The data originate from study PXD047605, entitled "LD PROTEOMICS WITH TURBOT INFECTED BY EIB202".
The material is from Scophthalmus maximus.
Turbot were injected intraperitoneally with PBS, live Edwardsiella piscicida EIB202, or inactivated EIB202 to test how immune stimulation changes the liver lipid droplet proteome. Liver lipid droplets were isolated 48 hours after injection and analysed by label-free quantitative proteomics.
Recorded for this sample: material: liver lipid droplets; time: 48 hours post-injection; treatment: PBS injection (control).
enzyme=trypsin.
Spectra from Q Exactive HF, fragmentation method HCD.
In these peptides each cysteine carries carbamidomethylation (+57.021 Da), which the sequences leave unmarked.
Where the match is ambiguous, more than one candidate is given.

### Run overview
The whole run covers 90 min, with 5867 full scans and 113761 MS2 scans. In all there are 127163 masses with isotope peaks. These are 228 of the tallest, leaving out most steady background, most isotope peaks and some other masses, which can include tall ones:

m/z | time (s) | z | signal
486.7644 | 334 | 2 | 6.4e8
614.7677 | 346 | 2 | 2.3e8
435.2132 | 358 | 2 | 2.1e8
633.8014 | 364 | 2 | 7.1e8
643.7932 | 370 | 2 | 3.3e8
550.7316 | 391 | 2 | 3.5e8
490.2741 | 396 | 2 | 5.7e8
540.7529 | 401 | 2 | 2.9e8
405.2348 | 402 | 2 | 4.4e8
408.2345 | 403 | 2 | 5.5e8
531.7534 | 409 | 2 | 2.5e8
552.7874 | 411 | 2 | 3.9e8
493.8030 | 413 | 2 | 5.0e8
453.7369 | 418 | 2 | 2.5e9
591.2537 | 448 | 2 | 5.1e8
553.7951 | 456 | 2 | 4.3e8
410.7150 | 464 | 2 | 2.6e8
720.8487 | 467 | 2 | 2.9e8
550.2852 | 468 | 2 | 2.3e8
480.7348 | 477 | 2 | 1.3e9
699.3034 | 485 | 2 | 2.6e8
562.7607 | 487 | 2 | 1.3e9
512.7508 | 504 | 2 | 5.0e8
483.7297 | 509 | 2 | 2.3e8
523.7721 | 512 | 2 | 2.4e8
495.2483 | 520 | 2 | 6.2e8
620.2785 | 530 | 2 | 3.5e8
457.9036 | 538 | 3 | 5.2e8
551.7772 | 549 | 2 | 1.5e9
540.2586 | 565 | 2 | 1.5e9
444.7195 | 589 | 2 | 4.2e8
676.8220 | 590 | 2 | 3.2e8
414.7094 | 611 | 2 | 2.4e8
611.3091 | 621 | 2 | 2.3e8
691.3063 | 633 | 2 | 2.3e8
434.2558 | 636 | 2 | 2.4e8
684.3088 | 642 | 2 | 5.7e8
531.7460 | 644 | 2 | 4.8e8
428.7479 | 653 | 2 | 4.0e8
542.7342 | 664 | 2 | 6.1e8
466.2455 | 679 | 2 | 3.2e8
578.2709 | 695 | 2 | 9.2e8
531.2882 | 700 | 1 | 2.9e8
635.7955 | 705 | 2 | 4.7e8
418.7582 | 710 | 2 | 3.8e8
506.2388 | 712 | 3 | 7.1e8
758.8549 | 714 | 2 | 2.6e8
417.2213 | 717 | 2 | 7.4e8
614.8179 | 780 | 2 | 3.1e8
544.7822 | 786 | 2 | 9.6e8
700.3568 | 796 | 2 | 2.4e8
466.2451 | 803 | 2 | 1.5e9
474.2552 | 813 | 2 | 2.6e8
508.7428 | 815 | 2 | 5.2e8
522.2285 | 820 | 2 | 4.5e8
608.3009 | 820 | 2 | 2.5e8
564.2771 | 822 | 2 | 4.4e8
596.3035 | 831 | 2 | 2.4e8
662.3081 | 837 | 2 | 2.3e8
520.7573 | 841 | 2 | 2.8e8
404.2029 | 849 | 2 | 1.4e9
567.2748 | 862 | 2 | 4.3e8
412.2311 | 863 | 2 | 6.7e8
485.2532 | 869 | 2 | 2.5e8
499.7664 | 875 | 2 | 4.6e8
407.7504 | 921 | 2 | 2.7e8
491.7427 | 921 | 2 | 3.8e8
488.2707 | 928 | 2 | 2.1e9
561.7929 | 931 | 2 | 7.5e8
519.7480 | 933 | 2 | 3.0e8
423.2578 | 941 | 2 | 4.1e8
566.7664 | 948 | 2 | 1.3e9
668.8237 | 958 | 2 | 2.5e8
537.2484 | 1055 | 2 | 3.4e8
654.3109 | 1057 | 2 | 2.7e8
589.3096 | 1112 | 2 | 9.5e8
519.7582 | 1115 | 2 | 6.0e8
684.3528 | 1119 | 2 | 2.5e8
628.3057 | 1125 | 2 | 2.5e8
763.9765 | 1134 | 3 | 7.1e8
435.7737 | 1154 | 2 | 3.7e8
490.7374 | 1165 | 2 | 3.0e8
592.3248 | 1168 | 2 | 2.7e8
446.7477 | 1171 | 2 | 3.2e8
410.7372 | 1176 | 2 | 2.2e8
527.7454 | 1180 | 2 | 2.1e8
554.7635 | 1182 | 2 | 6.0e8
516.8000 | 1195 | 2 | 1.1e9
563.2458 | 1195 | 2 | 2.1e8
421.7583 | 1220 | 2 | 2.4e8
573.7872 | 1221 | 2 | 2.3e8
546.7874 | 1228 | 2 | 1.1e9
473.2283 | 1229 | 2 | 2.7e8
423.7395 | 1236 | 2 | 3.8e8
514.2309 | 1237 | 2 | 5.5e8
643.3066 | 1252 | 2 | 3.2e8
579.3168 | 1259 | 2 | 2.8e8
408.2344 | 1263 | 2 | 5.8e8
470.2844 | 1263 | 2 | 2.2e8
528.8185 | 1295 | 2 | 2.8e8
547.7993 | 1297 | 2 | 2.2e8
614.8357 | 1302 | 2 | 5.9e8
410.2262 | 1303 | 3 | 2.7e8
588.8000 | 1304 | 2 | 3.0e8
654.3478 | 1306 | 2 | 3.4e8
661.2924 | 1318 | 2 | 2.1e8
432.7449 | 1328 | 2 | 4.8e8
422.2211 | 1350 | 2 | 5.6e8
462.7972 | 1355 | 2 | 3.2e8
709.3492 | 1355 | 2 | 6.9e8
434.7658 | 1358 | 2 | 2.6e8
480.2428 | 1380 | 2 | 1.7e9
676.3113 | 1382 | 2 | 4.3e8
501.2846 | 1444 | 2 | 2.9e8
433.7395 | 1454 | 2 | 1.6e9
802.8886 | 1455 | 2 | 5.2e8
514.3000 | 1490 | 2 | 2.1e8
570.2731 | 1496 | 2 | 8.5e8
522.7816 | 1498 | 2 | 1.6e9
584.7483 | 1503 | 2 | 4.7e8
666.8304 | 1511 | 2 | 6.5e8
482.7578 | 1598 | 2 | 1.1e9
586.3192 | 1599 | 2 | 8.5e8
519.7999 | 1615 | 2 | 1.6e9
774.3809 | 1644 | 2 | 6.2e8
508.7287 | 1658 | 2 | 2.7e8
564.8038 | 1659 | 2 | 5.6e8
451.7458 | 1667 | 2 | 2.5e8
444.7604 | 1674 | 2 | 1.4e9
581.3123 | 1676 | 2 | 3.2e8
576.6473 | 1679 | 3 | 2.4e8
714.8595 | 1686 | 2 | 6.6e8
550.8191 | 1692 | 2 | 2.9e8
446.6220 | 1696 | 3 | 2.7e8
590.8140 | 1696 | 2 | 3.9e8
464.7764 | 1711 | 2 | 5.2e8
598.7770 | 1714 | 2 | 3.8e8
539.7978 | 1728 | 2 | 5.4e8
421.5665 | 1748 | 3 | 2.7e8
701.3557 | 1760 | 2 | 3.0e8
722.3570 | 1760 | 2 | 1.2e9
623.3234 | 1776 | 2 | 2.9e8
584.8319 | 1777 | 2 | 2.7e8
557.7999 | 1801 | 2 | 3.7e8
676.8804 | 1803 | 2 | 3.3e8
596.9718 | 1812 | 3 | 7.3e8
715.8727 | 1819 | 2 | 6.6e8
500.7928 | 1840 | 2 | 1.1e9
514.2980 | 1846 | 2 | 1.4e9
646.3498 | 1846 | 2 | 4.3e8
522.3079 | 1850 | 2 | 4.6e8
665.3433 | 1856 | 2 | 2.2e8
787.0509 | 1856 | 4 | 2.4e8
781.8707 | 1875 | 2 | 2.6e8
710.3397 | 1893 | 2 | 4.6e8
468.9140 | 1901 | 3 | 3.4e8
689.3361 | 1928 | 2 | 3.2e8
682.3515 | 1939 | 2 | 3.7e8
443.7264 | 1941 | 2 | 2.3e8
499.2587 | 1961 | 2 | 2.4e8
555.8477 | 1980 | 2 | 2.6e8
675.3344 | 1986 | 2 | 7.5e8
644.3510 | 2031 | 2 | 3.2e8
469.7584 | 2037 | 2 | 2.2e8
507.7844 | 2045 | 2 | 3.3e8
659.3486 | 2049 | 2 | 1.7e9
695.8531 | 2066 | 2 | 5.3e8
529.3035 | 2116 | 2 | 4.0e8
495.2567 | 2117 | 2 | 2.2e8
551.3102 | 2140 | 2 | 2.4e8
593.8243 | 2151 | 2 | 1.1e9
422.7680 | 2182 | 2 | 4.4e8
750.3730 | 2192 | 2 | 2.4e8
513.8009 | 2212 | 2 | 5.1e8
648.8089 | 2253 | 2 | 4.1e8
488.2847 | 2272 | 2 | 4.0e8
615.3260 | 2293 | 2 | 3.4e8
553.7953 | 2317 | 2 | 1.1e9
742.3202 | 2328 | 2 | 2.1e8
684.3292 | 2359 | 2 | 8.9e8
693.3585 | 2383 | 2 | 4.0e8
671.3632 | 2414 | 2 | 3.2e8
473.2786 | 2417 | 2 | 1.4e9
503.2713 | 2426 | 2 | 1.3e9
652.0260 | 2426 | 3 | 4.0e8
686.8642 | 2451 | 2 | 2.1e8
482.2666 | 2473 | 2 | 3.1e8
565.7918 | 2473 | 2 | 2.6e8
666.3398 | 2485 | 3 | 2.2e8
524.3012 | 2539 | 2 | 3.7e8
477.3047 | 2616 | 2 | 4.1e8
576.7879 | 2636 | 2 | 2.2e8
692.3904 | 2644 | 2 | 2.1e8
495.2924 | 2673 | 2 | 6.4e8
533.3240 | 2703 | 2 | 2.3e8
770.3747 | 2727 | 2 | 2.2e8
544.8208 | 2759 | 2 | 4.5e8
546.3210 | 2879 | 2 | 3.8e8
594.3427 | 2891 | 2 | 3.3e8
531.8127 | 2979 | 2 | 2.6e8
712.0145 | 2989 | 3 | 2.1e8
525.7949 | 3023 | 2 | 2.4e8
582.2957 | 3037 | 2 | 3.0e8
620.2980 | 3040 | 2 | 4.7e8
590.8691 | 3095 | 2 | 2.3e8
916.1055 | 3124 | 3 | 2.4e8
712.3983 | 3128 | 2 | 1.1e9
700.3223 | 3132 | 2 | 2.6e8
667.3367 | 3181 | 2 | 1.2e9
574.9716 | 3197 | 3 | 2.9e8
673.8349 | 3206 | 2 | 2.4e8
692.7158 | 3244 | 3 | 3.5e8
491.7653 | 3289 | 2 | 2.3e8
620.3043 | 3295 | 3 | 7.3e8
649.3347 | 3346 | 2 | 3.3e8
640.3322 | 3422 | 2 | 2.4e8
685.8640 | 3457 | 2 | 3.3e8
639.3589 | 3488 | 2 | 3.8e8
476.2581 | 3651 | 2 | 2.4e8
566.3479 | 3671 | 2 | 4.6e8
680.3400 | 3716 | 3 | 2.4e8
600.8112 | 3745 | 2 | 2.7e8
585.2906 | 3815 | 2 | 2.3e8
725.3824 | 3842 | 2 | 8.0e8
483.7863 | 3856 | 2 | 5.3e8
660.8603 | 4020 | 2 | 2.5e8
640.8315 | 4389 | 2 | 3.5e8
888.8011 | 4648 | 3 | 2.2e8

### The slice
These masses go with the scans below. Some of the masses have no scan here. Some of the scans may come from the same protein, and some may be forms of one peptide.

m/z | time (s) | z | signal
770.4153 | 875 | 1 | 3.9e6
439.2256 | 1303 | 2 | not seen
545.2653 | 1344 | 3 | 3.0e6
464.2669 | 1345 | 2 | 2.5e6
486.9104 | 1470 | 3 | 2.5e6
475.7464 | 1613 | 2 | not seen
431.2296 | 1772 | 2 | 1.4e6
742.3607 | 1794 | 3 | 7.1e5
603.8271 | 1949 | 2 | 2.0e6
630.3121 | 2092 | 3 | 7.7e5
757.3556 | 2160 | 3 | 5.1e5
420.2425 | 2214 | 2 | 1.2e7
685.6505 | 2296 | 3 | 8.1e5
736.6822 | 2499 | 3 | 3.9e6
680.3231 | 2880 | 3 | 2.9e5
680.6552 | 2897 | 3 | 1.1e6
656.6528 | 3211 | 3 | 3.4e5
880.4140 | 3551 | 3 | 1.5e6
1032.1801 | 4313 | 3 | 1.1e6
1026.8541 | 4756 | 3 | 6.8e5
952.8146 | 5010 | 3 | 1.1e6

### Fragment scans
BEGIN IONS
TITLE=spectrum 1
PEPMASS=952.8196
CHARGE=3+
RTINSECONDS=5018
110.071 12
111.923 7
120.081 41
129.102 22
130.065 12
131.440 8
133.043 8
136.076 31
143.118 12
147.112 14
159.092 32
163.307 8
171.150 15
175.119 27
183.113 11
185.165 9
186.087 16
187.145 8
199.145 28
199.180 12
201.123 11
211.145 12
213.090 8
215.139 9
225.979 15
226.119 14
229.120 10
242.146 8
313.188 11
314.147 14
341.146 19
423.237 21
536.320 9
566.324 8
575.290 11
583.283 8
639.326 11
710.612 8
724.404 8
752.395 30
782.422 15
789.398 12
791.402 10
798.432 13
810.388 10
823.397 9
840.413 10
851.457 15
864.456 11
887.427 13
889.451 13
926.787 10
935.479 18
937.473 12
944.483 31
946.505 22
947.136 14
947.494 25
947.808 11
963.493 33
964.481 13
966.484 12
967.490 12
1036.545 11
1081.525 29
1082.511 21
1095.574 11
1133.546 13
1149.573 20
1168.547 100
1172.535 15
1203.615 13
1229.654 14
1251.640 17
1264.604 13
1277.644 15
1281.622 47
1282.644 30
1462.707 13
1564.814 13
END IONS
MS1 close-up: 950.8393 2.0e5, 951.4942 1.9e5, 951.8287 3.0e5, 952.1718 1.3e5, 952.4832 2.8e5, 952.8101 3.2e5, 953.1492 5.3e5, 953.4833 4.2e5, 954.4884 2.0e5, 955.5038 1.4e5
Match: VVVGGPGSFYWQGQLISDDVSEIFTR - 90%
Interpreted peaks:
m/z 120.081: immonium F
m/z 136.076: immonium Y
m/z 159.092: immonium W
m/z 171.150: a_2
m/z 175.119: y_1
m/z 183.113: internal IS-H2O
m/z 186.087: internal QG
m/z 199.145: b_2
m/z 201.123: internal IS
m/z 313.188: internal VVGG
m/z 314.147: internal QGQ
m/z 423.237: y_3
m/z 536.320: y_4
m/z 566.324: b_7
m/z 752.395: y_6
m/z 782.422: b_9-H2O
m/z 851.457: y_7
m/z 947.136: prec-NH3 3+
m/z 963.493: b_10
m/z 966.484: y_8
m/z 967.490: y_8 M+1
m/z 1081.525: y_9
m/z 1149.573: b_11
m/z 1168.547: y_10
m/z 1264.604: y_11-NH3
m/z 1277.644: b_12
m/z 1281.622: y_11
m/z 1462.707: b_14

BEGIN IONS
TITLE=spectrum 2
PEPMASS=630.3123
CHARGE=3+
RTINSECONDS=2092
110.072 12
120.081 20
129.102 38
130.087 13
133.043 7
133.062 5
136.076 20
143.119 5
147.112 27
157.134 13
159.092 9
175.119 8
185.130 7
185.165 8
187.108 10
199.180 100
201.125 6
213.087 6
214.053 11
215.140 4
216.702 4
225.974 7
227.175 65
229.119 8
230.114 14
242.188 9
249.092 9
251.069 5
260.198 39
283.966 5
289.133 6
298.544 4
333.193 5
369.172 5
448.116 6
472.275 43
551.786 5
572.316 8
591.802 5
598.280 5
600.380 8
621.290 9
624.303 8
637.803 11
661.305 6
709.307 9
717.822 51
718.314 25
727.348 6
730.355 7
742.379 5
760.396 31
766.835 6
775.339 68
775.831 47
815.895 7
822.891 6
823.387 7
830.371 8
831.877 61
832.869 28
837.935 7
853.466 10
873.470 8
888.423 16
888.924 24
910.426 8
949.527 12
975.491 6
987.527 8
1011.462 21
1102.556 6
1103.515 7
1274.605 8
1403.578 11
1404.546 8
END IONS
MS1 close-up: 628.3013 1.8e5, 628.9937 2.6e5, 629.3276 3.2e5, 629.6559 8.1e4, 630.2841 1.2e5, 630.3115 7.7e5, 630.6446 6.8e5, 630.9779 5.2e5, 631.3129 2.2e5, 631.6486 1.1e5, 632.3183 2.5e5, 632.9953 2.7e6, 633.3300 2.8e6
Match: ILLDCGDDNICKPDLK - 99%
Interpreted peaks:
m/z 129.102: y_1-H2O
m/z 130.087: y_1-NH3
m/z 133.043: immonium C(cam)
m/z 147.112: y_1
m/z 199.180: a_2
m/z 201.125: internal LD-CO
m/z 213.087: internal PD
m/z 227.175: b_2
m/z 229.119: internal LD
m/z 242.188: y_2-H2O
m/z 260.198: y_2
m/z 289.133: internal CK
m/z 448.116: internal DCGD
m/z 472.275: y_4
m/z 551.786: y_9 2+
m/z 600.380: y_5
m/z 624.303: prec-H2O 3+
m/z 637.803: y_11 2+
m/z 709.307: y_12-NH3 2+
m/z 717.822: y_12 2+
m/z 742.379: y_6-H2O
m/z 760.396: y_6
m/z 766.835: y_13-NH3 2+
m/z 775.339: y_13 2+
m/z 831.877: y_14 2+
m/z 873.470: y_7
m/z 888.423: y_15 2+
m/z 888.924: y_15 2+ M+1
m/z 987.527: y_8
m/z 1102.556: y_9
m/z 1274.605: y_11

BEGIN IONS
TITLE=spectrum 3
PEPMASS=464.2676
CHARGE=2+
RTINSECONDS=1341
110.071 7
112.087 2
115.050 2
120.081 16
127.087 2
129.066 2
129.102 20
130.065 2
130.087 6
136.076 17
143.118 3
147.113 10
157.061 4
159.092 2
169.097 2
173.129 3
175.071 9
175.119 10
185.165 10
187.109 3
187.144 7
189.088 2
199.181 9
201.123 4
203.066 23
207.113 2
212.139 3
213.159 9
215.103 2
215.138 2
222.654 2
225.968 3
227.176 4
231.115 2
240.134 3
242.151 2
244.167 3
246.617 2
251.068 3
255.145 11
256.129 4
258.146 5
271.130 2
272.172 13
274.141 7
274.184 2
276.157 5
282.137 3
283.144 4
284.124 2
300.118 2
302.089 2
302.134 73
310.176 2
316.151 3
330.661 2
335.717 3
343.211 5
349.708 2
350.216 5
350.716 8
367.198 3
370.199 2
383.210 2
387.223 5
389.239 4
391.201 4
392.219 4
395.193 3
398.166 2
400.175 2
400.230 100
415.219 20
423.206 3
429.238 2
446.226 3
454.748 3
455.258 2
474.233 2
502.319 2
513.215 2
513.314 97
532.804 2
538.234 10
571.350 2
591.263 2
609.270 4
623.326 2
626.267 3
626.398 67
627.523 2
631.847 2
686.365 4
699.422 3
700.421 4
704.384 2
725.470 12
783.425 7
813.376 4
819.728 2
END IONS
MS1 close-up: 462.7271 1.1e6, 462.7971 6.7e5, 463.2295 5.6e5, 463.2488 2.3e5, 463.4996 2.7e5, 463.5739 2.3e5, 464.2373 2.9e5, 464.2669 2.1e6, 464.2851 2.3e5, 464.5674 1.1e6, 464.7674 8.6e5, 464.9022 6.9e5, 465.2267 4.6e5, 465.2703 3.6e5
Match: SDVLIGAPR - 99%
Interpreted peaks:
m/z 112.087: immonium R-NH3
m/z 129.066: internal GA
m/z 169.097: internal AP
m/z 175.071: a_2
m/z 175.119: y_1
m/z 185.165: internal VL-CO
m/z 187.109: internal DV-CO
m/z 199.181: internal LI-CO
m/z 203.066: b_2
m/z 213.159: internal VL
m/z 215.103: internal DV
m/z 227.176: internal LI
m/z 242.151: internal IGA
m/z 255.145: y_2-NH3
m/z 272.172: y_2
m/z 274.141: a_3
m/z 284.124: b_3-H2O
m/z 302.134: b_3
m/z 343.211: y_3
m/z 387.223: a_4
m/z 400.230: y_4
m/z 415.219: b_4
m/z 455.258: prec-H2O 2+
m/z 513.314: y_5
m/z 626.398: y_6
m/z 725.470: y_7

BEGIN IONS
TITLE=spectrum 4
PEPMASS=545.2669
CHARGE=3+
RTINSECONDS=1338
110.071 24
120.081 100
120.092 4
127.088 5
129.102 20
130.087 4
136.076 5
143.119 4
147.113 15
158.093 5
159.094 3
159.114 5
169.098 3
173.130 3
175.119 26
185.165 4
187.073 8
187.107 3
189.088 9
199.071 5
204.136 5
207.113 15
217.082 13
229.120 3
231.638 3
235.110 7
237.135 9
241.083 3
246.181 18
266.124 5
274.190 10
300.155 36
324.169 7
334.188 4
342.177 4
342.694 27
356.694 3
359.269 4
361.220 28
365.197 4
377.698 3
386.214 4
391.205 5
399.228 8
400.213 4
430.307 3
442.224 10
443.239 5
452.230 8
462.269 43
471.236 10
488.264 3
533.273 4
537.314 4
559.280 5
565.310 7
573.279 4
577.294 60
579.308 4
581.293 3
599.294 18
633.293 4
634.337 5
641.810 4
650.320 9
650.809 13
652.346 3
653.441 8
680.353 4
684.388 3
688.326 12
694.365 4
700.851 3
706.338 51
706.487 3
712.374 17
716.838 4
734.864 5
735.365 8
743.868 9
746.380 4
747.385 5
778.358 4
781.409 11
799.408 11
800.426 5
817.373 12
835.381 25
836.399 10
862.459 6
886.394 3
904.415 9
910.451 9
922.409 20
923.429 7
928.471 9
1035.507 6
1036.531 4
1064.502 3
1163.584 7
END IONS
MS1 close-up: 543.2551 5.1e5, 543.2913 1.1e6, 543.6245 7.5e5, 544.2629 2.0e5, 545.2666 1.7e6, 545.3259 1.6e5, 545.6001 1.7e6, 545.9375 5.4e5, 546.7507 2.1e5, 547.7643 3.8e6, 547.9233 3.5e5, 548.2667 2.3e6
Match: FSVHQLSEEDTSVR - 99%
Interpreted peaks:
m/z 110.071: immonium H
m/z 120.081: immonium F
m/z 158.093: y_1-NH3
m/z 159.114: internal SV-CO
m/z 169.098: internal SV-H2O
m/z 175.119: y_1
m/z 187.107: internal SV
m/z 189.088: internal TS
m/z 199.071: internal SE-H2O
m/z 207.113: a_2
m/z 217.082: internal SE
m/z 231.638: y_4 2+
m/z 235.110: b_2
m/z 237.135: internal VH
m/z 266.124: internal HQ
m/z 274.190: y_2
m/z 300.155: b_5 2+
m/z 324.169: internal SVH
m/z 356.694: b_6 2+
m/z 361.220: y_3
m/z 391.205: b_7-H2O 2+
m/z 400.213: b_7 2+
m/z 443.239: a_4
m/z 452.230: internal SVHQ
m/z 462.269: y_4
m/z 471.236: b_4
m/z 559.280: y_5-H2O
m/z 573.279: y_10-H2O 2+
m/z 577.294: y_5
m/z 581.293: b_5-H2O
m/z 599.294: b_5
m/z 641.810: y_11-H2O 2+
m/z 650.809: y_11 2+
m/z 684.388: a_6
m/z 688.326: y_6-H2O
m/z 694.365: b_6-H2O
m/z 706.338: y_6
m/z 712.374: b_6
m/z 734.864: y_13-H2O 2+
m/z 735.365: y_13-H2O 2+ M+1
m/z 743.868: y_13 2+
m/z 781.409: b_7-H2O
m/z 799.408: b_7
m/z 817.373: y_7-H2O
m/z 835.381: y_7
m/z 904.415: y_8-H2O
m/z 910.451: b_8-H2O
m/z 922.409: y_8
m/z 1035.507: y_9

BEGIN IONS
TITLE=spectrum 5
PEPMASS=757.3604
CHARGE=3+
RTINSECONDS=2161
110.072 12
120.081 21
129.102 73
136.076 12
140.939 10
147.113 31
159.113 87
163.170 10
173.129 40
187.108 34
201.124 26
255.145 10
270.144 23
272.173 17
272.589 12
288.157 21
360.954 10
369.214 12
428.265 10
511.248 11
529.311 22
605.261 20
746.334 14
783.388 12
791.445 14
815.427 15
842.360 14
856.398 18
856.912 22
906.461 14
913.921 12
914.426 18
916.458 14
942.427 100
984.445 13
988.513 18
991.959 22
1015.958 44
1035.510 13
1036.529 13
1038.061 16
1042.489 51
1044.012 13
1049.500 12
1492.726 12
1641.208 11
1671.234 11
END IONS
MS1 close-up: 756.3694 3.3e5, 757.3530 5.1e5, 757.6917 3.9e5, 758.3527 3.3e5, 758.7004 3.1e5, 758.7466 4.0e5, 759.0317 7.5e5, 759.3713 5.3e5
Match: SVTVGDFNDDGKEDYVTGVPR - 99%
Interpreted peaks:
m/z 120.081: immonium F
m/z 136.076: immonium Y
m/z 159.113: a_2
m/z 173.129: internal VT-CO
m/z 187.108: b_2
m/z 201.124: internal VT
m/z 255.145: y_2-NH3
m/z 270.144: b_3-H2O
m/z 272.173: y_2
m/z 288.157: b_3
m/z 369.214: b_4-H2O
m/z 428.265: y_4
m/z 529.311: y_5
m/z 791.445: y_7
m/z 856.398: y_15 2+
m/z 906.461: y_8
m/z 913.921: y_16 2+
m/z 914.426: y_16 2+ M+1
m/z 942.427: y_17 2+
m/z 991.959: y_18 2+
m/z 1035.510: y_9
m/z 1042.489: y_19 2+

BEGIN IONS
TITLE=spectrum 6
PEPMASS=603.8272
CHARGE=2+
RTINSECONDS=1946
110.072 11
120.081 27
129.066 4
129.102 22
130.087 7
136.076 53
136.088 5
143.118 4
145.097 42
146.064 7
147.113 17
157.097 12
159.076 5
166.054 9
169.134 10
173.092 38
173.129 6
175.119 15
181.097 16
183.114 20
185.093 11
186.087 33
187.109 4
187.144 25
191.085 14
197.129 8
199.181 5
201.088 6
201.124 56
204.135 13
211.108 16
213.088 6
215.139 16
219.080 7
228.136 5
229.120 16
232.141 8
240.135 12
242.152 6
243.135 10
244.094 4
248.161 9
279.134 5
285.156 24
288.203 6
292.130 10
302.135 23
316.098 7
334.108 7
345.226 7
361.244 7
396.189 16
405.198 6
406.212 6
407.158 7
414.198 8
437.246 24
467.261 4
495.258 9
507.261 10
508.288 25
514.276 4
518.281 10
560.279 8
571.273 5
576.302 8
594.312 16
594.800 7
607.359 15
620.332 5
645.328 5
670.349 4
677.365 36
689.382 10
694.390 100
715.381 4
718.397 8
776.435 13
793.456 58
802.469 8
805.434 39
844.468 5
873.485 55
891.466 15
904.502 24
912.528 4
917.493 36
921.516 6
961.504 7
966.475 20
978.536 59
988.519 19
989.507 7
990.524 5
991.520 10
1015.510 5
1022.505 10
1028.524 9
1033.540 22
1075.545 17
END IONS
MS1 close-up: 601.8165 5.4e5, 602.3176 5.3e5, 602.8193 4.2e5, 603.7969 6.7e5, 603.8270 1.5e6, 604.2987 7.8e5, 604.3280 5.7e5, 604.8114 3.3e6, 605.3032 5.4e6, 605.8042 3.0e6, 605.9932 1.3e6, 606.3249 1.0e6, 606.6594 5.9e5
Match: EVGQVSVYLGR - 99%
Interpreted peaks:
m/z 136.076: immonium Y
m/z 175.119: y_1
m/z 201.124: a_2
m/z 211.108: b_2-H2O
m/z 229.120: b_2
m/z 232.141: y_2
m/z 285.156: internal VGQ
m/z 345.226: y_3
m/z 396.189: b_4-H2O
m/z 414.198: b_4
m/z 495.258: b_5-H2O
m/z 508.288: y_4
m/z 607.359: y_5
m/z 677.365: y_6-NH3
m/z 694.390: y_6
m/z 776.435: y_7-NH3
m/z 793.456: y_7
m/z 921.516: y_8
m/z 961.504: y_9-NH3
m/z 978.536: y_9
m/z 1015.510: b_10-NH3
Looks chimeric with: MSDPVGLTMAGK [z=2] - y_1 147.113, y_2 204.135, b_2 219.080, b_3 334.108, y_4 406.212, y_5 507.261, y_9 873.485, y_10 988.519, y_11 1075.545

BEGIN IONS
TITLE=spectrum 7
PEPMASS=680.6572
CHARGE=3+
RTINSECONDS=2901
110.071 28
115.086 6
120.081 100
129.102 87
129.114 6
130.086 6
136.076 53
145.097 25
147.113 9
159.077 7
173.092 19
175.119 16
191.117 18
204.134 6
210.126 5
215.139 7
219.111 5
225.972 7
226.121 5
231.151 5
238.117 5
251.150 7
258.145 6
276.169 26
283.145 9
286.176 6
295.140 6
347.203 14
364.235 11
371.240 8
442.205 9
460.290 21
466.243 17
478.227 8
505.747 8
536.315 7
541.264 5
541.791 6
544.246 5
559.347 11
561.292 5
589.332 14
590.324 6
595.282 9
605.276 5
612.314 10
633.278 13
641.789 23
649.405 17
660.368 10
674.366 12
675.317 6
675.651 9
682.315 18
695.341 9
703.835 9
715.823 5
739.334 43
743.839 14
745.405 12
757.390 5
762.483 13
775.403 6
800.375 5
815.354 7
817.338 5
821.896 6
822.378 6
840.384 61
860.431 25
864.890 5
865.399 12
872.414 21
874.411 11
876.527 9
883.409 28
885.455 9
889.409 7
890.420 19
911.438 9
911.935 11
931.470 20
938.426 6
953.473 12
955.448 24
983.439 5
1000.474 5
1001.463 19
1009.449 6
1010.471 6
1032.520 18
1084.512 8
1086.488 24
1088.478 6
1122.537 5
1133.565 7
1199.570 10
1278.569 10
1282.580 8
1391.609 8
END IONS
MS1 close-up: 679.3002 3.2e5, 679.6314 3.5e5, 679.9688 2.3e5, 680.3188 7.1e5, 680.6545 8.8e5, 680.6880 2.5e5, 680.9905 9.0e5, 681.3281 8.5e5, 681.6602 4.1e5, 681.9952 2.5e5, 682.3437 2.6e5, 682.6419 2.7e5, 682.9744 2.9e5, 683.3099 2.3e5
Match: GGFSFHPPQMLTGSEGYAR isolated at M+1 - 99%
Interpreted peaks:
m/z 110.071: immonium H
m/z 120.081: immonium F
m/z 129.114: immonium R
m/z 136.076: immonium Y
m/z 175.119: y_1
m/z 466.243: y_4
m/z 478.227: b_9 2+
m/z 595.282: y_5
m/z 633.278: b_6
m/z 682.315: y_6
m/z 695.341: y_13-NH3 2+
m/z 703.835: y_13 2+
m/z 739.334: y_7
m/z 822.378: y_8-H2O
m/z 840.384: y_8
m/z 889.409: y_16 2+
m/z 938.426: b_9-NH3
m/z 953.473: y_9
m/z 955.448: b_9
m/z 1084.512: y_10
m/z 1086.488: b_10
m/z 1199.570: b_11

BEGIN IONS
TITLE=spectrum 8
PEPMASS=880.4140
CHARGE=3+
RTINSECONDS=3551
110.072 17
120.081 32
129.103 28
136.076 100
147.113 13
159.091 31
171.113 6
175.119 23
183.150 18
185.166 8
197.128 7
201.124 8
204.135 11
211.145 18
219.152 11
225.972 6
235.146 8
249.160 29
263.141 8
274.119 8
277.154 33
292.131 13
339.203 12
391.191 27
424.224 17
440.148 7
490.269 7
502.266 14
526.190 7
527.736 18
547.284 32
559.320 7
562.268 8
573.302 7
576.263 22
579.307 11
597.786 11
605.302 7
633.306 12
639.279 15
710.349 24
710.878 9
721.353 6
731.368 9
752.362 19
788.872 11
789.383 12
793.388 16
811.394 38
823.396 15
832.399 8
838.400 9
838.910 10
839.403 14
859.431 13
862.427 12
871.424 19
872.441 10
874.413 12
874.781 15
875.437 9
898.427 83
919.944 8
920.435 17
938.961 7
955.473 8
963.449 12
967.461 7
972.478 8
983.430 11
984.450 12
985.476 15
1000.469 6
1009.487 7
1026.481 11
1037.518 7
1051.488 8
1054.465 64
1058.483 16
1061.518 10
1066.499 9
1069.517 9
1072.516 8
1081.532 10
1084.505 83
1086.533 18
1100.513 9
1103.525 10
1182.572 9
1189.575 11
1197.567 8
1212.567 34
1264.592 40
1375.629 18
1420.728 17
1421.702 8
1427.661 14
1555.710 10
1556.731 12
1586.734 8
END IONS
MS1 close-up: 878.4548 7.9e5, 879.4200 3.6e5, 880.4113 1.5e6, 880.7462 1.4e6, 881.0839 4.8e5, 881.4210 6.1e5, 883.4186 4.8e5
Match: SDGEHILACAPLYQWSTYGVSER - 99%
Interpreted peaks:
m/z 110.072: immonium H
m/z 136.076: immonium Y
m/z 159.091: immonium W
m/z 175.119: y_1
m/z 183.150: internal PL-CO
m/z 211.145: internal PL
m/z 249.160: internal LY-CO
m/z 274.119: internal WS
m/z 277.154: internal LY
m/z 292.131: internal YQ
m/z 391.191: y_3
m/z 490.269: y_4
m/z 502.266: internal PLYQ
m/z 526.190: b_5
m/z 527.736: b_10 2+
m/z 547.284: y_5
m/z 576.263: b_11 2+
m/z 597.786: y_10-H2O 2+
m/z 639.279: b_6
m/z 710.349: y_6
m/z 752.362: b_7
m/z 793.388: y_13 2+
m/z 811.394: y_7
m/z 823.396: b_8
m/z 874.413: prec-H2O 3+
m/z 898.427: y_8
m/z 983.430: b_9
m/z 1054.465: b_10
m/z 1066.499: y_9-H2O
m/z 1084.505: y_9
m/z 1212.567: y_10
m/z 1264.592: b_12
m/z 1375.629: y_11
m/z 1427.661: b_13
m/z 1555.710: b_14

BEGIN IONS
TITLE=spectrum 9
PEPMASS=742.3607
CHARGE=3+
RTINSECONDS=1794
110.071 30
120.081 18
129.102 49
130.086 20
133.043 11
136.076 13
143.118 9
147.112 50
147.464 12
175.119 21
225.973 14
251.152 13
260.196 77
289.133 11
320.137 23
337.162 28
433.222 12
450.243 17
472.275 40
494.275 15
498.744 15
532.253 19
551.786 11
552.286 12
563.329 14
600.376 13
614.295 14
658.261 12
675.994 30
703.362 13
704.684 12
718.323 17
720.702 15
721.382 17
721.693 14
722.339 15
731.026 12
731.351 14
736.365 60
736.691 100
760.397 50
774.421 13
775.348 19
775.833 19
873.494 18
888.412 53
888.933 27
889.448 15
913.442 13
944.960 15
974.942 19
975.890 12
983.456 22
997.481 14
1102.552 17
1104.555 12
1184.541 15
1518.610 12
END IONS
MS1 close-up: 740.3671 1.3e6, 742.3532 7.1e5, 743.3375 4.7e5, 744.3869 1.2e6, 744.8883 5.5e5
Compared with scan 2, the neutral mass is about 336.15 Da heavier. Shared peaks include that scan's y_2, y_4, y_5, y_6, y_9, y_9 2+, y_13 2+ and y_15 2+. Shifted by that mass: that scan's b_2 to 563.329 (b_5 here).
Match: QAHILLDCGDDNICKPDLK - 99%
Interpreted peaks:
m/z 110.071: immonium H
m/z 129.102: y_1-H2O
m/z 130.086: y_1-NH3
m/z 133.043: immonium C(cam)
m/z 147.112: y_1
m/z 251.152: internal HI
m/z 260.196: y_2
m/z 289.133: internal CK
m/z 320.137: b_3-NH3
m/z 337.162: b_3
m/z 433.222: b_4-NH3
m/z 450.243: b_4
m/z 472.275: y_4
m/z 494.275: y_8 2+
m/z 551.786: y_9 2+
m/z 552.286: y_9 2+ M+1
m/z 563.329: b_5
m/z 600.376: y_5
m/z 675.994: y_17 3+
m/z 736.365: prec-H2O 3+
m/z 736.691: prec-NH3 3+
m/z 760.397: y_6
m/z 774.421: b_7-NH3
m/z 775.348: y_13 2+
m/z 873.494: y_7
m/z 888.412: y_15 2+
m/z 944.960: y_16 2+
m/z 974.942: b_17-NH3 2+
m/z 983.456: b_17 2+
m/z 1102.552: y_9

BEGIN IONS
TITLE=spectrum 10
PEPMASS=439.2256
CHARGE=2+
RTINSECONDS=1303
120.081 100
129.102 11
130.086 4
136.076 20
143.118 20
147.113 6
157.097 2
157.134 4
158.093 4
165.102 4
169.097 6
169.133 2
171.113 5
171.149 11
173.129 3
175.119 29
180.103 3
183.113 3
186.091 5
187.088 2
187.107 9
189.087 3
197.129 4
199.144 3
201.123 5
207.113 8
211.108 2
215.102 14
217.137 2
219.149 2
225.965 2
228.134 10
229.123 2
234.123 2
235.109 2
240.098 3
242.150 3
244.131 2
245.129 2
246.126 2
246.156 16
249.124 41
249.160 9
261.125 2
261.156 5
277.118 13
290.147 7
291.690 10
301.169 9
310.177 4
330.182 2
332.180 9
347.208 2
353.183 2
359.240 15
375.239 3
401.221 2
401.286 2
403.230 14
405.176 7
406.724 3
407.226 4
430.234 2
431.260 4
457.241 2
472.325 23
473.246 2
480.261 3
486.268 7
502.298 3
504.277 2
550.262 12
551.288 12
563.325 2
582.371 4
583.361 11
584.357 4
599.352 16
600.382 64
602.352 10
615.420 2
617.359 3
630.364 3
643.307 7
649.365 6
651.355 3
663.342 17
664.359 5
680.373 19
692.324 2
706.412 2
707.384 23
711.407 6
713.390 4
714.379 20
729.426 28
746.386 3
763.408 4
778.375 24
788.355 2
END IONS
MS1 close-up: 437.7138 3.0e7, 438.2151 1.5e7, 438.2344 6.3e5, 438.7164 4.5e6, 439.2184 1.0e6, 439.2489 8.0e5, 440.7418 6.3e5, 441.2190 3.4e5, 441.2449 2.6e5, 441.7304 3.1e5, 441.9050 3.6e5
Match: VDLM[Oxidation]LDR - 99%
Interpreted peaks:
m/z 158.093: y_1-NH3
m/z 175.119: y_1
m/z 187.107: a_2
m/z 215.102: b_2
m/z 290.147: y_2
m/z 310.177: b_3-H2O
m/z 332.180: y_5 2+
m/z 403.230: y_3
m/z 407.226: prec-CH4SO 2+
m/z 486.268: y_4-CH4SO
m/z 550.262: y_4
m/z 599.352: y_5-CH4SO
m/z 663.342: y_5
m/z 714.379: y_6-CH4SO
m/z 778.375: y_6
Looks chimeric with: LNFAVANK [z=2] - y_1 147.113, b_2 228.134, y_2 261.156, y_4 431.260, y_5 502.298, y_6 649.365, y_7 763.408

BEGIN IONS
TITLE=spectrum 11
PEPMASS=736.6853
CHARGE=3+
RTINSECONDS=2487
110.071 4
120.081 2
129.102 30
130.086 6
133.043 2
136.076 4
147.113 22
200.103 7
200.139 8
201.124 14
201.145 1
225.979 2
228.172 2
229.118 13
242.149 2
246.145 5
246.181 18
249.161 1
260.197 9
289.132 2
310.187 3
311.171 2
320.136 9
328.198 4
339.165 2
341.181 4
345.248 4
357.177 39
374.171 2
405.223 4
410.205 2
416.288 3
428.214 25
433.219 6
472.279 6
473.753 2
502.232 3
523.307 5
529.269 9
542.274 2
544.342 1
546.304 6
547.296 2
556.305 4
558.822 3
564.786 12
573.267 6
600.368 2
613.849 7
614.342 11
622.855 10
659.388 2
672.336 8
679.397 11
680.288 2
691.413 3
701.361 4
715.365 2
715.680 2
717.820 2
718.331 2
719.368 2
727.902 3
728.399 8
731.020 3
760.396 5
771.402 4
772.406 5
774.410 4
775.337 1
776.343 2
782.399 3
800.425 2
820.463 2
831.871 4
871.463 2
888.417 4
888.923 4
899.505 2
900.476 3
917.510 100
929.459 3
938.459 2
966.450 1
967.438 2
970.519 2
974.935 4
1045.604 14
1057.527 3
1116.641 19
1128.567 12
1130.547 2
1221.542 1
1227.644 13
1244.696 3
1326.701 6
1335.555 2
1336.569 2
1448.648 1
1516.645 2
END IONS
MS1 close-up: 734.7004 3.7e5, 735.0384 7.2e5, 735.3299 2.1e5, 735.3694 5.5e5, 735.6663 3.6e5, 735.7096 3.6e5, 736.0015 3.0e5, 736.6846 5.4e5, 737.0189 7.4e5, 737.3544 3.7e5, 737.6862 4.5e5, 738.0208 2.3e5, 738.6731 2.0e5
Against scan 9, this peptide measures about 17.03 Da lighter. Shared peaks include scan 9's y_1, y_2, y_4, y_5, y_6, y_13 2+ and y_15 2+. Shifted by that mass, divided by the ion's charge: scan 9's b_3 to 320.136, b_4 to 433.219, b_5 to 546.304, b_17 2+ to 974.935.
Match: [Gln->pyro-Glu]-QAHILLDCGDDNICKPDLK - 99%
Interpreted peaks:
m/z 110.071: immonium H
m/z 129.102: y_1-H2O
m/z 130.086: y_1-NH3
m/z 133.043: immonium C(cam)
m/z 147.113: y_1
m/z 260.197: y_2
m/z 320.136: b_3
m/z 405.223: a_4
m/z 433.219: b_4
m/z 472.279: y_4
m/z 529.269: b_5-NH3
m/z 546.304: b_5
m/z 600.368: y_5
m/z 659.388: b_6
m/z 717.820: y_12 2+
m/z 731.020: prec-NH3 3+
m/z 760.396: y_6
m/z 774.410: b_7
m/z 775.337: y_13 2+
m/z 831.871: y_14 2+
m/z 888.417: y_15 2+
m/z 888.923: y_15 2+ M+1
m/z 970.519: y_8-NH3
m/z 974.935: b_17 2+
m/z 1221.542: b_11
m/z 1335.555: b_12
m/z 1336.569: b_12 M+1
m/z 1448.648: b_13

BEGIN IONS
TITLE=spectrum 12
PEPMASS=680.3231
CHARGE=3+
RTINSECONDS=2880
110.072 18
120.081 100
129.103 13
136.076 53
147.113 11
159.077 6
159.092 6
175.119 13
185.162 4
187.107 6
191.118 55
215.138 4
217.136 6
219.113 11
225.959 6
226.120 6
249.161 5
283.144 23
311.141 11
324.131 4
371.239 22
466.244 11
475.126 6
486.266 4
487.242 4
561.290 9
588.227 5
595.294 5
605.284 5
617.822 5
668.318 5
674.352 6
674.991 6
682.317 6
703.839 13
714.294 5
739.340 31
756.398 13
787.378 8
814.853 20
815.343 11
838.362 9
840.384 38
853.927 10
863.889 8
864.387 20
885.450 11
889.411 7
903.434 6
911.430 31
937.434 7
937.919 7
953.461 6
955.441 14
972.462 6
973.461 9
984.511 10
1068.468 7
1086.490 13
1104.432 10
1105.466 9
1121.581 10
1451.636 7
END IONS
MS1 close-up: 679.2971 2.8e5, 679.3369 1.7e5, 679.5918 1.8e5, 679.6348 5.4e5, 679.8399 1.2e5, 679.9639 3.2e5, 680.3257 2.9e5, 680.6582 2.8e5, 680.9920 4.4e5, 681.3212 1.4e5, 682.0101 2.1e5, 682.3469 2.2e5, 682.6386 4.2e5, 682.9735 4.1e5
Match: GGFSFHPPQMLTGSEGYAR - 99%
Interpreted peaks:
m/z 110.072: immonium H
m/z 120.081: immonium F
m/z 136.076: immonium Y
m/z 159.077: internal TG
m/z 175.119: y_1
m/z 215.138: internal LT
m/z 226.120: internal PQ
m/z 466.244: y_4
m/z 595.294: y_5
m/z 682.317: y_6
m/z 703.839: y_13 2+
m/z 739.340: y_7
m/z 840.384: y_8
m/z 889.411: y_16 2+
m/z 937.434: b_9-H2O
m/z 953.461: y_9
m/z 955.441: b_9
m/z 1068.468: b_10-H2O
m/z 1086.490: b_10
Looks chimeric with: AFDDEDIIHVEGNVDPVR [z=3] - b_2 219.113, y_3 371.239, y_4 486.266, y_7 756.398, y_9 984.511

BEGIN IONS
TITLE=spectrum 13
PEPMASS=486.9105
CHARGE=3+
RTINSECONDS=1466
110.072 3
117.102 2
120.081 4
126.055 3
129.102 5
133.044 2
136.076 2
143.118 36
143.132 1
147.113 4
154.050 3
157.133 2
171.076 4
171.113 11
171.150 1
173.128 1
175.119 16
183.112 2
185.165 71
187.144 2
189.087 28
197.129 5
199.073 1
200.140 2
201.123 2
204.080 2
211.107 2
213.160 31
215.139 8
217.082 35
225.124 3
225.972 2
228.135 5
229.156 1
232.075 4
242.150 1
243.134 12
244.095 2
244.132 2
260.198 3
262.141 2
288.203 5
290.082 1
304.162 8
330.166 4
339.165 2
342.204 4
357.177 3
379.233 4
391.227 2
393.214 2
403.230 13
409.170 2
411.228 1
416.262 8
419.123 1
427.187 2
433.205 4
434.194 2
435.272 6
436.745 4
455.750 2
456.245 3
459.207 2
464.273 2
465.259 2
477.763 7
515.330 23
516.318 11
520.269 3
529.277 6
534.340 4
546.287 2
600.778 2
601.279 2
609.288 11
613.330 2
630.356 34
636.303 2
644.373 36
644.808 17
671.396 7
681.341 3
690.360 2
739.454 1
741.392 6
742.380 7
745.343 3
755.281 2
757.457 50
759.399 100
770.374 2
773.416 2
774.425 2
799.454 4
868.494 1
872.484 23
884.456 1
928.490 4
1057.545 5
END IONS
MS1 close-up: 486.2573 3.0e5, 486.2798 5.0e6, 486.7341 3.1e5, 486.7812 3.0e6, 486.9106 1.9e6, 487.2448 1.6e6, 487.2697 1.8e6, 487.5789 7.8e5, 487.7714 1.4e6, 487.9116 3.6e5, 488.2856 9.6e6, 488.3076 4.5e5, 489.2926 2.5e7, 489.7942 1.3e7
Match: GLACEEQHVFLR - 99%
Interpreted peaks:
m/z 110.072: immonium H
m/z 120.081: immonium F
m/z 133.044: immonium C(cam)
m/z 143.118: a_2
m/z 171.113: b_2
m/z 175.119: y_1
m/z 242.150: b_3
m/z 288.203: y_2
m/z 435.272: y_3
m/z 455.750: y_7-H2O 2+
m/z 456.245: y_7-NH3 2+
m/z 520.269: y_8-H2O 2+
m/z 529.277: y_8 2+
m/z 534.340: y_4
m/z 600.778: y_9-NH3 2+
m/z 601.279: y_9-NH3 2+ M+1
m/z 609.288: y_9 2+
m/z 636.303: y_10-NH3 2+
m/z 644.808: y_10 2+
m/z 671.396: y_5
m/z 799.454: y_6
m/z 928.490: y_7
m/z 1057.545: y_8

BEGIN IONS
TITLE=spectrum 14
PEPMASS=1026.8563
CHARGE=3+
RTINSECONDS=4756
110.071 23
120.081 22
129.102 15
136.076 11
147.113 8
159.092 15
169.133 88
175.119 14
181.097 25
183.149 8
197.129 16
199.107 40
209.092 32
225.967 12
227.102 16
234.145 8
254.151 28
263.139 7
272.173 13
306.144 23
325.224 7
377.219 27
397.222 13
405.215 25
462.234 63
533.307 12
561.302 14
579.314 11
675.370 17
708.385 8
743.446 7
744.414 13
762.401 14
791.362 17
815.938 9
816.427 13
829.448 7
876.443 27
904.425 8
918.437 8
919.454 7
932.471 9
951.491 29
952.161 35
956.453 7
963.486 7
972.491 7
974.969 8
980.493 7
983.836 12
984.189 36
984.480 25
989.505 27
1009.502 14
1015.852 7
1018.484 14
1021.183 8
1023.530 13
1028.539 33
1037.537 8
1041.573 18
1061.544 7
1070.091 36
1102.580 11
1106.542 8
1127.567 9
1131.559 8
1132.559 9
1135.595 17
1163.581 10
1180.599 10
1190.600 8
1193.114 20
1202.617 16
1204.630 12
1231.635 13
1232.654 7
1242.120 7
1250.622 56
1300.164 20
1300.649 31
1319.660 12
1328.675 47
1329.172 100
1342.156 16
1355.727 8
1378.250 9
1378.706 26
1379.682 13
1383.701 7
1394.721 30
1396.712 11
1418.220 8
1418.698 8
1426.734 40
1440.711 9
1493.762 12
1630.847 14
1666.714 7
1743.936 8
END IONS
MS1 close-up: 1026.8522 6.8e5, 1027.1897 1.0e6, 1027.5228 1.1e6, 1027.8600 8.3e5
Match: EPPVGVDDMGPQILHVYELLNSGPSTVSK - 99%
Interpreted peaks:
m/z 110.071: immonium H
m/z 129.102: y_1-H2O
m/z 136.076: immonium Y
m/z 147.113: y_1
m/z 169.133: internal PV-CO
m/z 197.129: internal PV
m/z 199.107: a_2
m/z 209.092: b_2-H2O
m/z 227.102: b_2
m/z 234.145: y_2
m/z 254.151: internal PVG
m/z 263.139: internal VY
m/z 306.144: b_3-H2O
m/z 405.215: b_4-H2O
m/z 462.234: b_5-H2O
m/z 561.302: b_6-H2O
m/z 579.314: b_6
m/z 675.370: y_7
m/z 762.401: y_8
m/z 791.362: b_8-H2O
m/z 815.938: y_15 2+
m/z 876.443: y_9
m/z 951.491: y_27 3+
m/z 972.491: y_10-NH3
m/z 983.836: y_28 3+
m/z 1021.183: prec-NH3 3+
m/z 1041.573: y_19 2+
m/z 1070.091: y_20 2+
m/z 1135.595: y_21 2+
m/z 1193.114: y_22 2+
m/z 1202.617: b_22 2+
m/z 1231.635: y_12
m/z 1242.120: y_23-NH3 2+
m/z 1250.622: y_23 2+
m/z 1300.164: y_24 2+
m/z 1319.660: y_25-H2O 2+
m/z 1328.675: y_25 2+
m/z 1329.172: y_25 2+ M+1
m/z 1394.721: y_13
m/z 1418.220: y_27-NH3 2+
m/z 1426.734: y_27 2+
m/z 1493.762: y_14
m/z 1630.847: y_15
m/z 1743.936: y_16

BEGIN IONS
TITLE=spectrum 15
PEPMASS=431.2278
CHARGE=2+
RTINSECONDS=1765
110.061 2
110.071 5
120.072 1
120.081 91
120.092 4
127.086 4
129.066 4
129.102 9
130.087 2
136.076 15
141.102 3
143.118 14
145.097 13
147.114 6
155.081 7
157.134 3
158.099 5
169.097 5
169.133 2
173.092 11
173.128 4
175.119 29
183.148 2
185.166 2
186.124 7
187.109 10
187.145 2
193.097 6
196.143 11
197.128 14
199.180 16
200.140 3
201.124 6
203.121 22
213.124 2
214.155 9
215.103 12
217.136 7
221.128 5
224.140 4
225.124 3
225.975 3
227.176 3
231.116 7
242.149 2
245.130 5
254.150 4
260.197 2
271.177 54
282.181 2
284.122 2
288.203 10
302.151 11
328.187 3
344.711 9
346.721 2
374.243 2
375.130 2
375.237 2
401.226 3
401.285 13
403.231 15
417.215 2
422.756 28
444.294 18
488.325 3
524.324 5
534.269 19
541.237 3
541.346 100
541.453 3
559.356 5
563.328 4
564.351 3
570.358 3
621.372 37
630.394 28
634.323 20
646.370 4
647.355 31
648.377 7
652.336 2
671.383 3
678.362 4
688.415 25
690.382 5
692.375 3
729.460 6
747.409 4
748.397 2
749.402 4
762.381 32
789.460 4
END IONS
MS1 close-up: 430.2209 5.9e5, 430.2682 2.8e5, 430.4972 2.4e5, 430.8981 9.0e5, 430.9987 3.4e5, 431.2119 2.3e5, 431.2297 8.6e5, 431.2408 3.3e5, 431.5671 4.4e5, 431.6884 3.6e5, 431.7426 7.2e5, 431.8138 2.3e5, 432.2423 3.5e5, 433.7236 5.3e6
Relative to scan 10, the neutral mass is about 16.00 Da lighter. Shared peaks include scan 10's b_2, y_1 and y_3. Moved by the same mass: that scan's y_4 to 534.269, y_5 to 647.355, y_6 to 762.381.
Match: VDLMLDR - 95%
Interpreted peaks:
m/z 175.119: y_1
m/z 187.109: a_2
m/z 215.103: b_2
m/z 328.187: b_3
m/z 403.231: y_3
m/z 534.269: y_4
m/z 647.355: y_5
m/z 762.381: y_6

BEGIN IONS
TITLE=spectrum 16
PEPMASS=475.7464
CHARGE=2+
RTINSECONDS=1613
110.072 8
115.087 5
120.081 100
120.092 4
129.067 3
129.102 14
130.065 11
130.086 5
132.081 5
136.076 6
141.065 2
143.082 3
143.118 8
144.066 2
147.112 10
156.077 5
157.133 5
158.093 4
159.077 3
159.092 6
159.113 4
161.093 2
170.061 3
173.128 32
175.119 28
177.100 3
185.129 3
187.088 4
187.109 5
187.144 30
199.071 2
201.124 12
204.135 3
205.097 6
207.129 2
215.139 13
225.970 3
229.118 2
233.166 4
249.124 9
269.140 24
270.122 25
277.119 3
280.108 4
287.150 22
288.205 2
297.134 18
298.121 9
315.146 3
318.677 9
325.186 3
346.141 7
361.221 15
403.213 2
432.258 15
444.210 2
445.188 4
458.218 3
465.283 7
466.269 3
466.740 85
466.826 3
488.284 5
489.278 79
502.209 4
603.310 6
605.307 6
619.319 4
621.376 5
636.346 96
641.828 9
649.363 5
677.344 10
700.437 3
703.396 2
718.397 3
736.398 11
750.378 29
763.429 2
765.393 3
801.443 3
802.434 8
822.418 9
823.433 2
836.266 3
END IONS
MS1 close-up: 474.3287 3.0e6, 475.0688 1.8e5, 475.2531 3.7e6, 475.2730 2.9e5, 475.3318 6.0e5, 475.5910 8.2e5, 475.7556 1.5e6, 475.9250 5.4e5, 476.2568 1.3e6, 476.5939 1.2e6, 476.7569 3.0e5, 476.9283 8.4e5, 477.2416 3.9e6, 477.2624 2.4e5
Match: QWFGASVR - 95%
Interpreted peaks:
m/z 120.081: immonium F
m/z 129.067: internal GA
m/z 141.065: internal AS-H2O
m/z 158.093: y_1-NH3
m/z 159.077: internal AS
m/z 159.092: immonium W
m/z 159.113: internal SV-CO
m/z 175.119: y_1
m/z 177.100: internal FG-CO
m/z 187.109: internal SV
m/z 205.097: internal FG
m/z 287.150: a_2
m/z 297.134: b_2-H2O
m/z 298.121: b_2-NH3
m/z 315.146: b_2
m/z 318.677: y_6 2+
m/z 361.221: y_3
m/z 432.258: y_4
m/z 445.188: b_3-NH3
m/z 466.740: prec-H2O 2+
m/z 489.278: y_5
m/z 502.209: b_4-NH3
m/z 619.319: y_6-NH3
m/z 636.346: y_6
m/z 822.418: y_7

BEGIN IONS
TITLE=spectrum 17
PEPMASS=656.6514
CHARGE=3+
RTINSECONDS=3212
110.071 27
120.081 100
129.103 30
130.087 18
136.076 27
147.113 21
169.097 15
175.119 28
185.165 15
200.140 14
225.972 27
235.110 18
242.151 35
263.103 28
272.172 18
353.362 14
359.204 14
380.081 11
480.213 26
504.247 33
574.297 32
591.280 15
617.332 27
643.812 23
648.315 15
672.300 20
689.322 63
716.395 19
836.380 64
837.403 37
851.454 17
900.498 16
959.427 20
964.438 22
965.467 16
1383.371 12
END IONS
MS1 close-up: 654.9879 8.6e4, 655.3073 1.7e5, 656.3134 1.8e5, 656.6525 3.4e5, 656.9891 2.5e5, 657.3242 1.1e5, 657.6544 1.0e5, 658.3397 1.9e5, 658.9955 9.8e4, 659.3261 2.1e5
Match: FDLQIVSSNQFDNTSPR - 99%
Interpreted peaks:
m/z 120.081: immonium F
m/z 175.119: y_1
m/z 235.110: a_2
m/z 242.151: internal LQ
m/z 263.103: b_2
m/z 272.172: y_2
m/z 359.204: y_3
m/z 504.247: b_4
m/z 574.297: y_5
m/z 617.332: b_5
m/z 672.300: y_6-NH3
m/z 689.322: y_6
m/z 716.395: b_6
m/z 836.380: y_7
m/z 964.438: y_8

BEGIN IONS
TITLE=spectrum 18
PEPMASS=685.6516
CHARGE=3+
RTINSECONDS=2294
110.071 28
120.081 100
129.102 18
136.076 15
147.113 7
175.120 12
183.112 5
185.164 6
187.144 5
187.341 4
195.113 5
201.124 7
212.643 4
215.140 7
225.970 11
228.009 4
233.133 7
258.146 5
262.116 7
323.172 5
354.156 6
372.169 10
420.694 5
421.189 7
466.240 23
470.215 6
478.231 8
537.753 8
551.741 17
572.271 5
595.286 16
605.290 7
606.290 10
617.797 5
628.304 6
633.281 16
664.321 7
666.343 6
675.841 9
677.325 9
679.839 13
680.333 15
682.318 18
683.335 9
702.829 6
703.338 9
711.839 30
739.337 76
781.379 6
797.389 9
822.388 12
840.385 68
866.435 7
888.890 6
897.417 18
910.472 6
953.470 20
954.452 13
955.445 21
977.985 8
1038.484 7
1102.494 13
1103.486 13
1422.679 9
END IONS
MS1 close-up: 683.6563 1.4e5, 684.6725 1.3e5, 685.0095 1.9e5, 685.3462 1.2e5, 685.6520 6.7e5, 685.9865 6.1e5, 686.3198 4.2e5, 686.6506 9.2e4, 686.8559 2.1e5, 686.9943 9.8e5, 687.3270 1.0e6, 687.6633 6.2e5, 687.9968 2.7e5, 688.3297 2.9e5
Relative to scan 12, the neutral mass is about 15.99 Da heavier. Recurring here: that scan's b_9, y_1, y_4, y_5, y_6, y_7, y_8 and y_9. Shifted by that mass, divided by the ion's charge: that scan's b_10 to 1102.494, y_13 2+ to 711.839, y_16 2+ to 897.417.
Match: GGFSFHPPQM[Oxidation]LTGSEGYAR - 99%
Interpreted peaks:
m/z 110.071: immonium H
m/z 120.081: immonium F
m/z 136.076: immonium Y
m/z 175.120: y_1
m/z 187.144: internal LT-CO
m/z 195.113: internal PP
m/z 215.140: internal LT
m/z 262.116: b_3
m/z 323.172: internal PPQ
m/z 354.156: internal SFH-H2O
m/z 372.169: internal SFH
m/z 420.694: y_8 2+
m/z 466.240: y_4
m/z 478.231: b_9 2+
m/z 551.741: b_10 2+
m/z 595.286: y_5
m/z 633.281: b_6
m/z 664.321: prec-CH4SO 3+
m/z 679.839: y_13-CH4SO 2+
m/z 682.318: y_6
m/z 702.829: y_13-H2O 2+
m/z 703.338: y_13-NH3 2+
m/z 711.839: y_13 2+
m/z 739.337: y_7
m/z 822.388: y_8-H2O
m/z 840.385: y_8
m/z 897.417: y_16 2+
m/z 953.470: y_9
m/z 955.445: b_9
m/z 1038.484: b_10-CH4SO
m/z 1102.494: b_10
m/z 1422.679: y_13

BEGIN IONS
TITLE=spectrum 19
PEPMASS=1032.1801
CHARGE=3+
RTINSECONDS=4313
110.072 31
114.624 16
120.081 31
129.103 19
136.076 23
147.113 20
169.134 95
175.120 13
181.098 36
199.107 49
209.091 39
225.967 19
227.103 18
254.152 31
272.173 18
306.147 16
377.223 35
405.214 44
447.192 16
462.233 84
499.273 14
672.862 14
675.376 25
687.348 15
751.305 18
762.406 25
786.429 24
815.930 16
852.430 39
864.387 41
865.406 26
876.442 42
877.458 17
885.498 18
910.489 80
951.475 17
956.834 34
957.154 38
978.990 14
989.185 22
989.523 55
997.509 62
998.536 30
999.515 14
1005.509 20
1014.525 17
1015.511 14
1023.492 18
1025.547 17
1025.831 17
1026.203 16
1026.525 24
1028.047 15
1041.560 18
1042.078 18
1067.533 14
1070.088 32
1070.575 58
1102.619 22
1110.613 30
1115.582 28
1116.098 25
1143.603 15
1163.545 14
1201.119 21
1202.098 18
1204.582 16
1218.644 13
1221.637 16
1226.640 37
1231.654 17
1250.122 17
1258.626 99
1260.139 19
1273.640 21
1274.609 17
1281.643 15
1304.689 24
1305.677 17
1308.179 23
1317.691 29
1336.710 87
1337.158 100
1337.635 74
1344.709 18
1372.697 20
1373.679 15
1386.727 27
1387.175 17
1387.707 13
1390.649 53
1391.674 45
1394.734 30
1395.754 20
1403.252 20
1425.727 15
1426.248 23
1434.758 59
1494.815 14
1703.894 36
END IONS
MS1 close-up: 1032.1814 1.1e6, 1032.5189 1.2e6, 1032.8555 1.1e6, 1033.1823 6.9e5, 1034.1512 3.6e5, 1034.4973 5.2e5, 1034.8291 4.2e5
Relative to scan 14, this peptide measures about 15.97 Da heavier. Recurring here: that scan's y_7, y_8, y_9, y_12, y_13, y_15 2+, y_19 2+ and y_20 2+. Shifted by that mass, divided by the ion's charge: that scan's y_21 2+ to 1143.603, y_22 2+ to 1201.119, y_23 2+ to 1258.626.
Match: EPPVGVDDM[Oxidation]GPQILHVYELLNSGPSTVSK - 99%
Interpreted peaks:
m/z 110.072: immonium H
m/z 129.103: y_1-H2O
m/z 136.076: immonium Y
m/z 147.113: y_1
m/z 199.107: a_2
m/z 209.091: b_2-H2O
m/z 227.103: b_2
m/z 254.152: internal PVG
m/z 306.147: b_3-H2O
m/z 405.214: b_4-H2O
m/z 462.233: b_5-H2O
m/z 675.376: y_7
m/z 762.406: y_8
m/z 815.930: y_15 2+
m/z 876.442: y_9
m/z 989.523: y_10
m/z 1026.203: prec-H2O 3+
m/z 1026.525: prec-NH3 3+
m/z 1041.560: y_19 2+
m/z 1070.088: y_20 2+
m/z 1102.619: y_11
m/z 1143.603: y_21 2+
m/z 1201.119: y_22 2+
m/z 1202.098: b_22-NH3 2+
m/z 1231.654: y_12
m/z 1250.122: y_23-NH3 2+
m/z 1258.626: y_23 2+
m/z 1308.179: y_24 2+
m/z 1372.697: b_26-H2O 2+
m/z 1394.734: y_13
m/z 1425.727: y_27-H2O 2+
m/z 1426.248: y_27-NH3 2+
m/z 1434.758: y_27 2+

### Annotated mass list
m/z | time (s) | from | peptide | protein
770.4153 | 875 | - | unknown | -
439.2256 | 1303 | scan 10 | VDLM[Oxidation]LDR | Putative integrin alpha-V (A0A2U9CFM1)
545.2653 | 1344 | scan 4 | FSVHQLSEEDTSVR | Putative integrin alpha-V (A0A2U9CFM1)
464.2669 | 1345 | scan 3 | SDVLIGAPR | Putative integrin alpha-V (A0A2U9CFM1)
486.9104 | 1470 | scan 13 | GLACEEQHVFLR | Putative integrin alpha-V (A0A2U9CFM1)
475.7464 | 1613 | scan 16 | QWFGASVR | Putative integrin alpha-V (A0A2U9CFM1)
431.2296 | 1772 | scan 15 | VDLMLDR | Putative integrin alpha-V (A0A2U9CFM1)
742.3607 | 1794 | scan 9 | QAHILLDCGDDNICKPDLK | Putative integrin alpha-V (A0A2U9CFM1)
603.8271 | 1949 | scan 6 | EVGQVSVYLGR | Putative integrin alpha-V (A0A2U9CFM1)
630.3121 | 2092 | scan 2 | ILLDCGDDNICKPDLK | Putative integrin alpha-V (A0A2U9CFM1)
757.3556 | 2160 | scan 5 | SVTVGDFNDDGKEDYVTGVPR | Putative integrin alpha-V (A0A2U9CFM1)
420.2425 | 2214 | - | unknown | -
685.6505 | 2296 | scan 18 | GGFSFHPPQM[Oxidation]LTGSEGYAR | Putative integrin alpha-V (A0A2U9CFM1)
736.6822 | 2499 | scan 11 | [Gln->pyro-Glu]-QAHILLDCGDDNICKPDLK | Putative integrin alpha-V (A0A2U9CFM1)
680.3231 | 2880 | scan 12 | GGFSFHPPQMLTGSEGYAR | Putative integrin alpha-V (A0A2U9CFM1)
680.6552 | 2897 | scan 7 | GGFSFHPPQMLTGSEGYAR isolated at M+1 | Putative integrin alpha-V (A0A2U9CFM1)
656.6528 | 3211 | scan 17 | FDLQIVSSNQFDNTSPR | Putative integrin alpha-V (A0A2U9CFM1)
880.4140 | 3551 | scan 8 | SDGEHILACAPLYQWSTYGVSER | Putative integrin alpha-V (A0A2U9CFM1)
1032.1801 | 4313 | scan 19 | EPPVGVDDM[Oxidation]GPQILHVYELLNSGPSTVSK | Putative integrin alpha-V (A0A2U9CFM1)
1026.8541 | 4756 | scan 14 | EPPVGVDDMGPQILHVYELLNSGPSTVSK | Putative integrin alpha-V (A0A2U9CFM1)
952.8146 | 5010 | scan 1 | VVVGGPGSFYWQGQLISDDVSEIFTR | Putative integrin alpha-V (A0A2U9CFM1)

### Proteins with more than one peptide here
- Scans 1, 2, 3, 4, 5, 6, 7, 8, 9, 10, 11, 12, 13, 14, 15, 16, 17, 18 and 19: 14 peptides of Putative integrin alpha-V (SMAX5B_013265, A0A2U9CFM1). These scans cover residues 56-64, 114-144, 192-217, 247-267, 333-362, 517-523, 554-565, 611-629, 720-750 and 785-813 of its 1174 residues.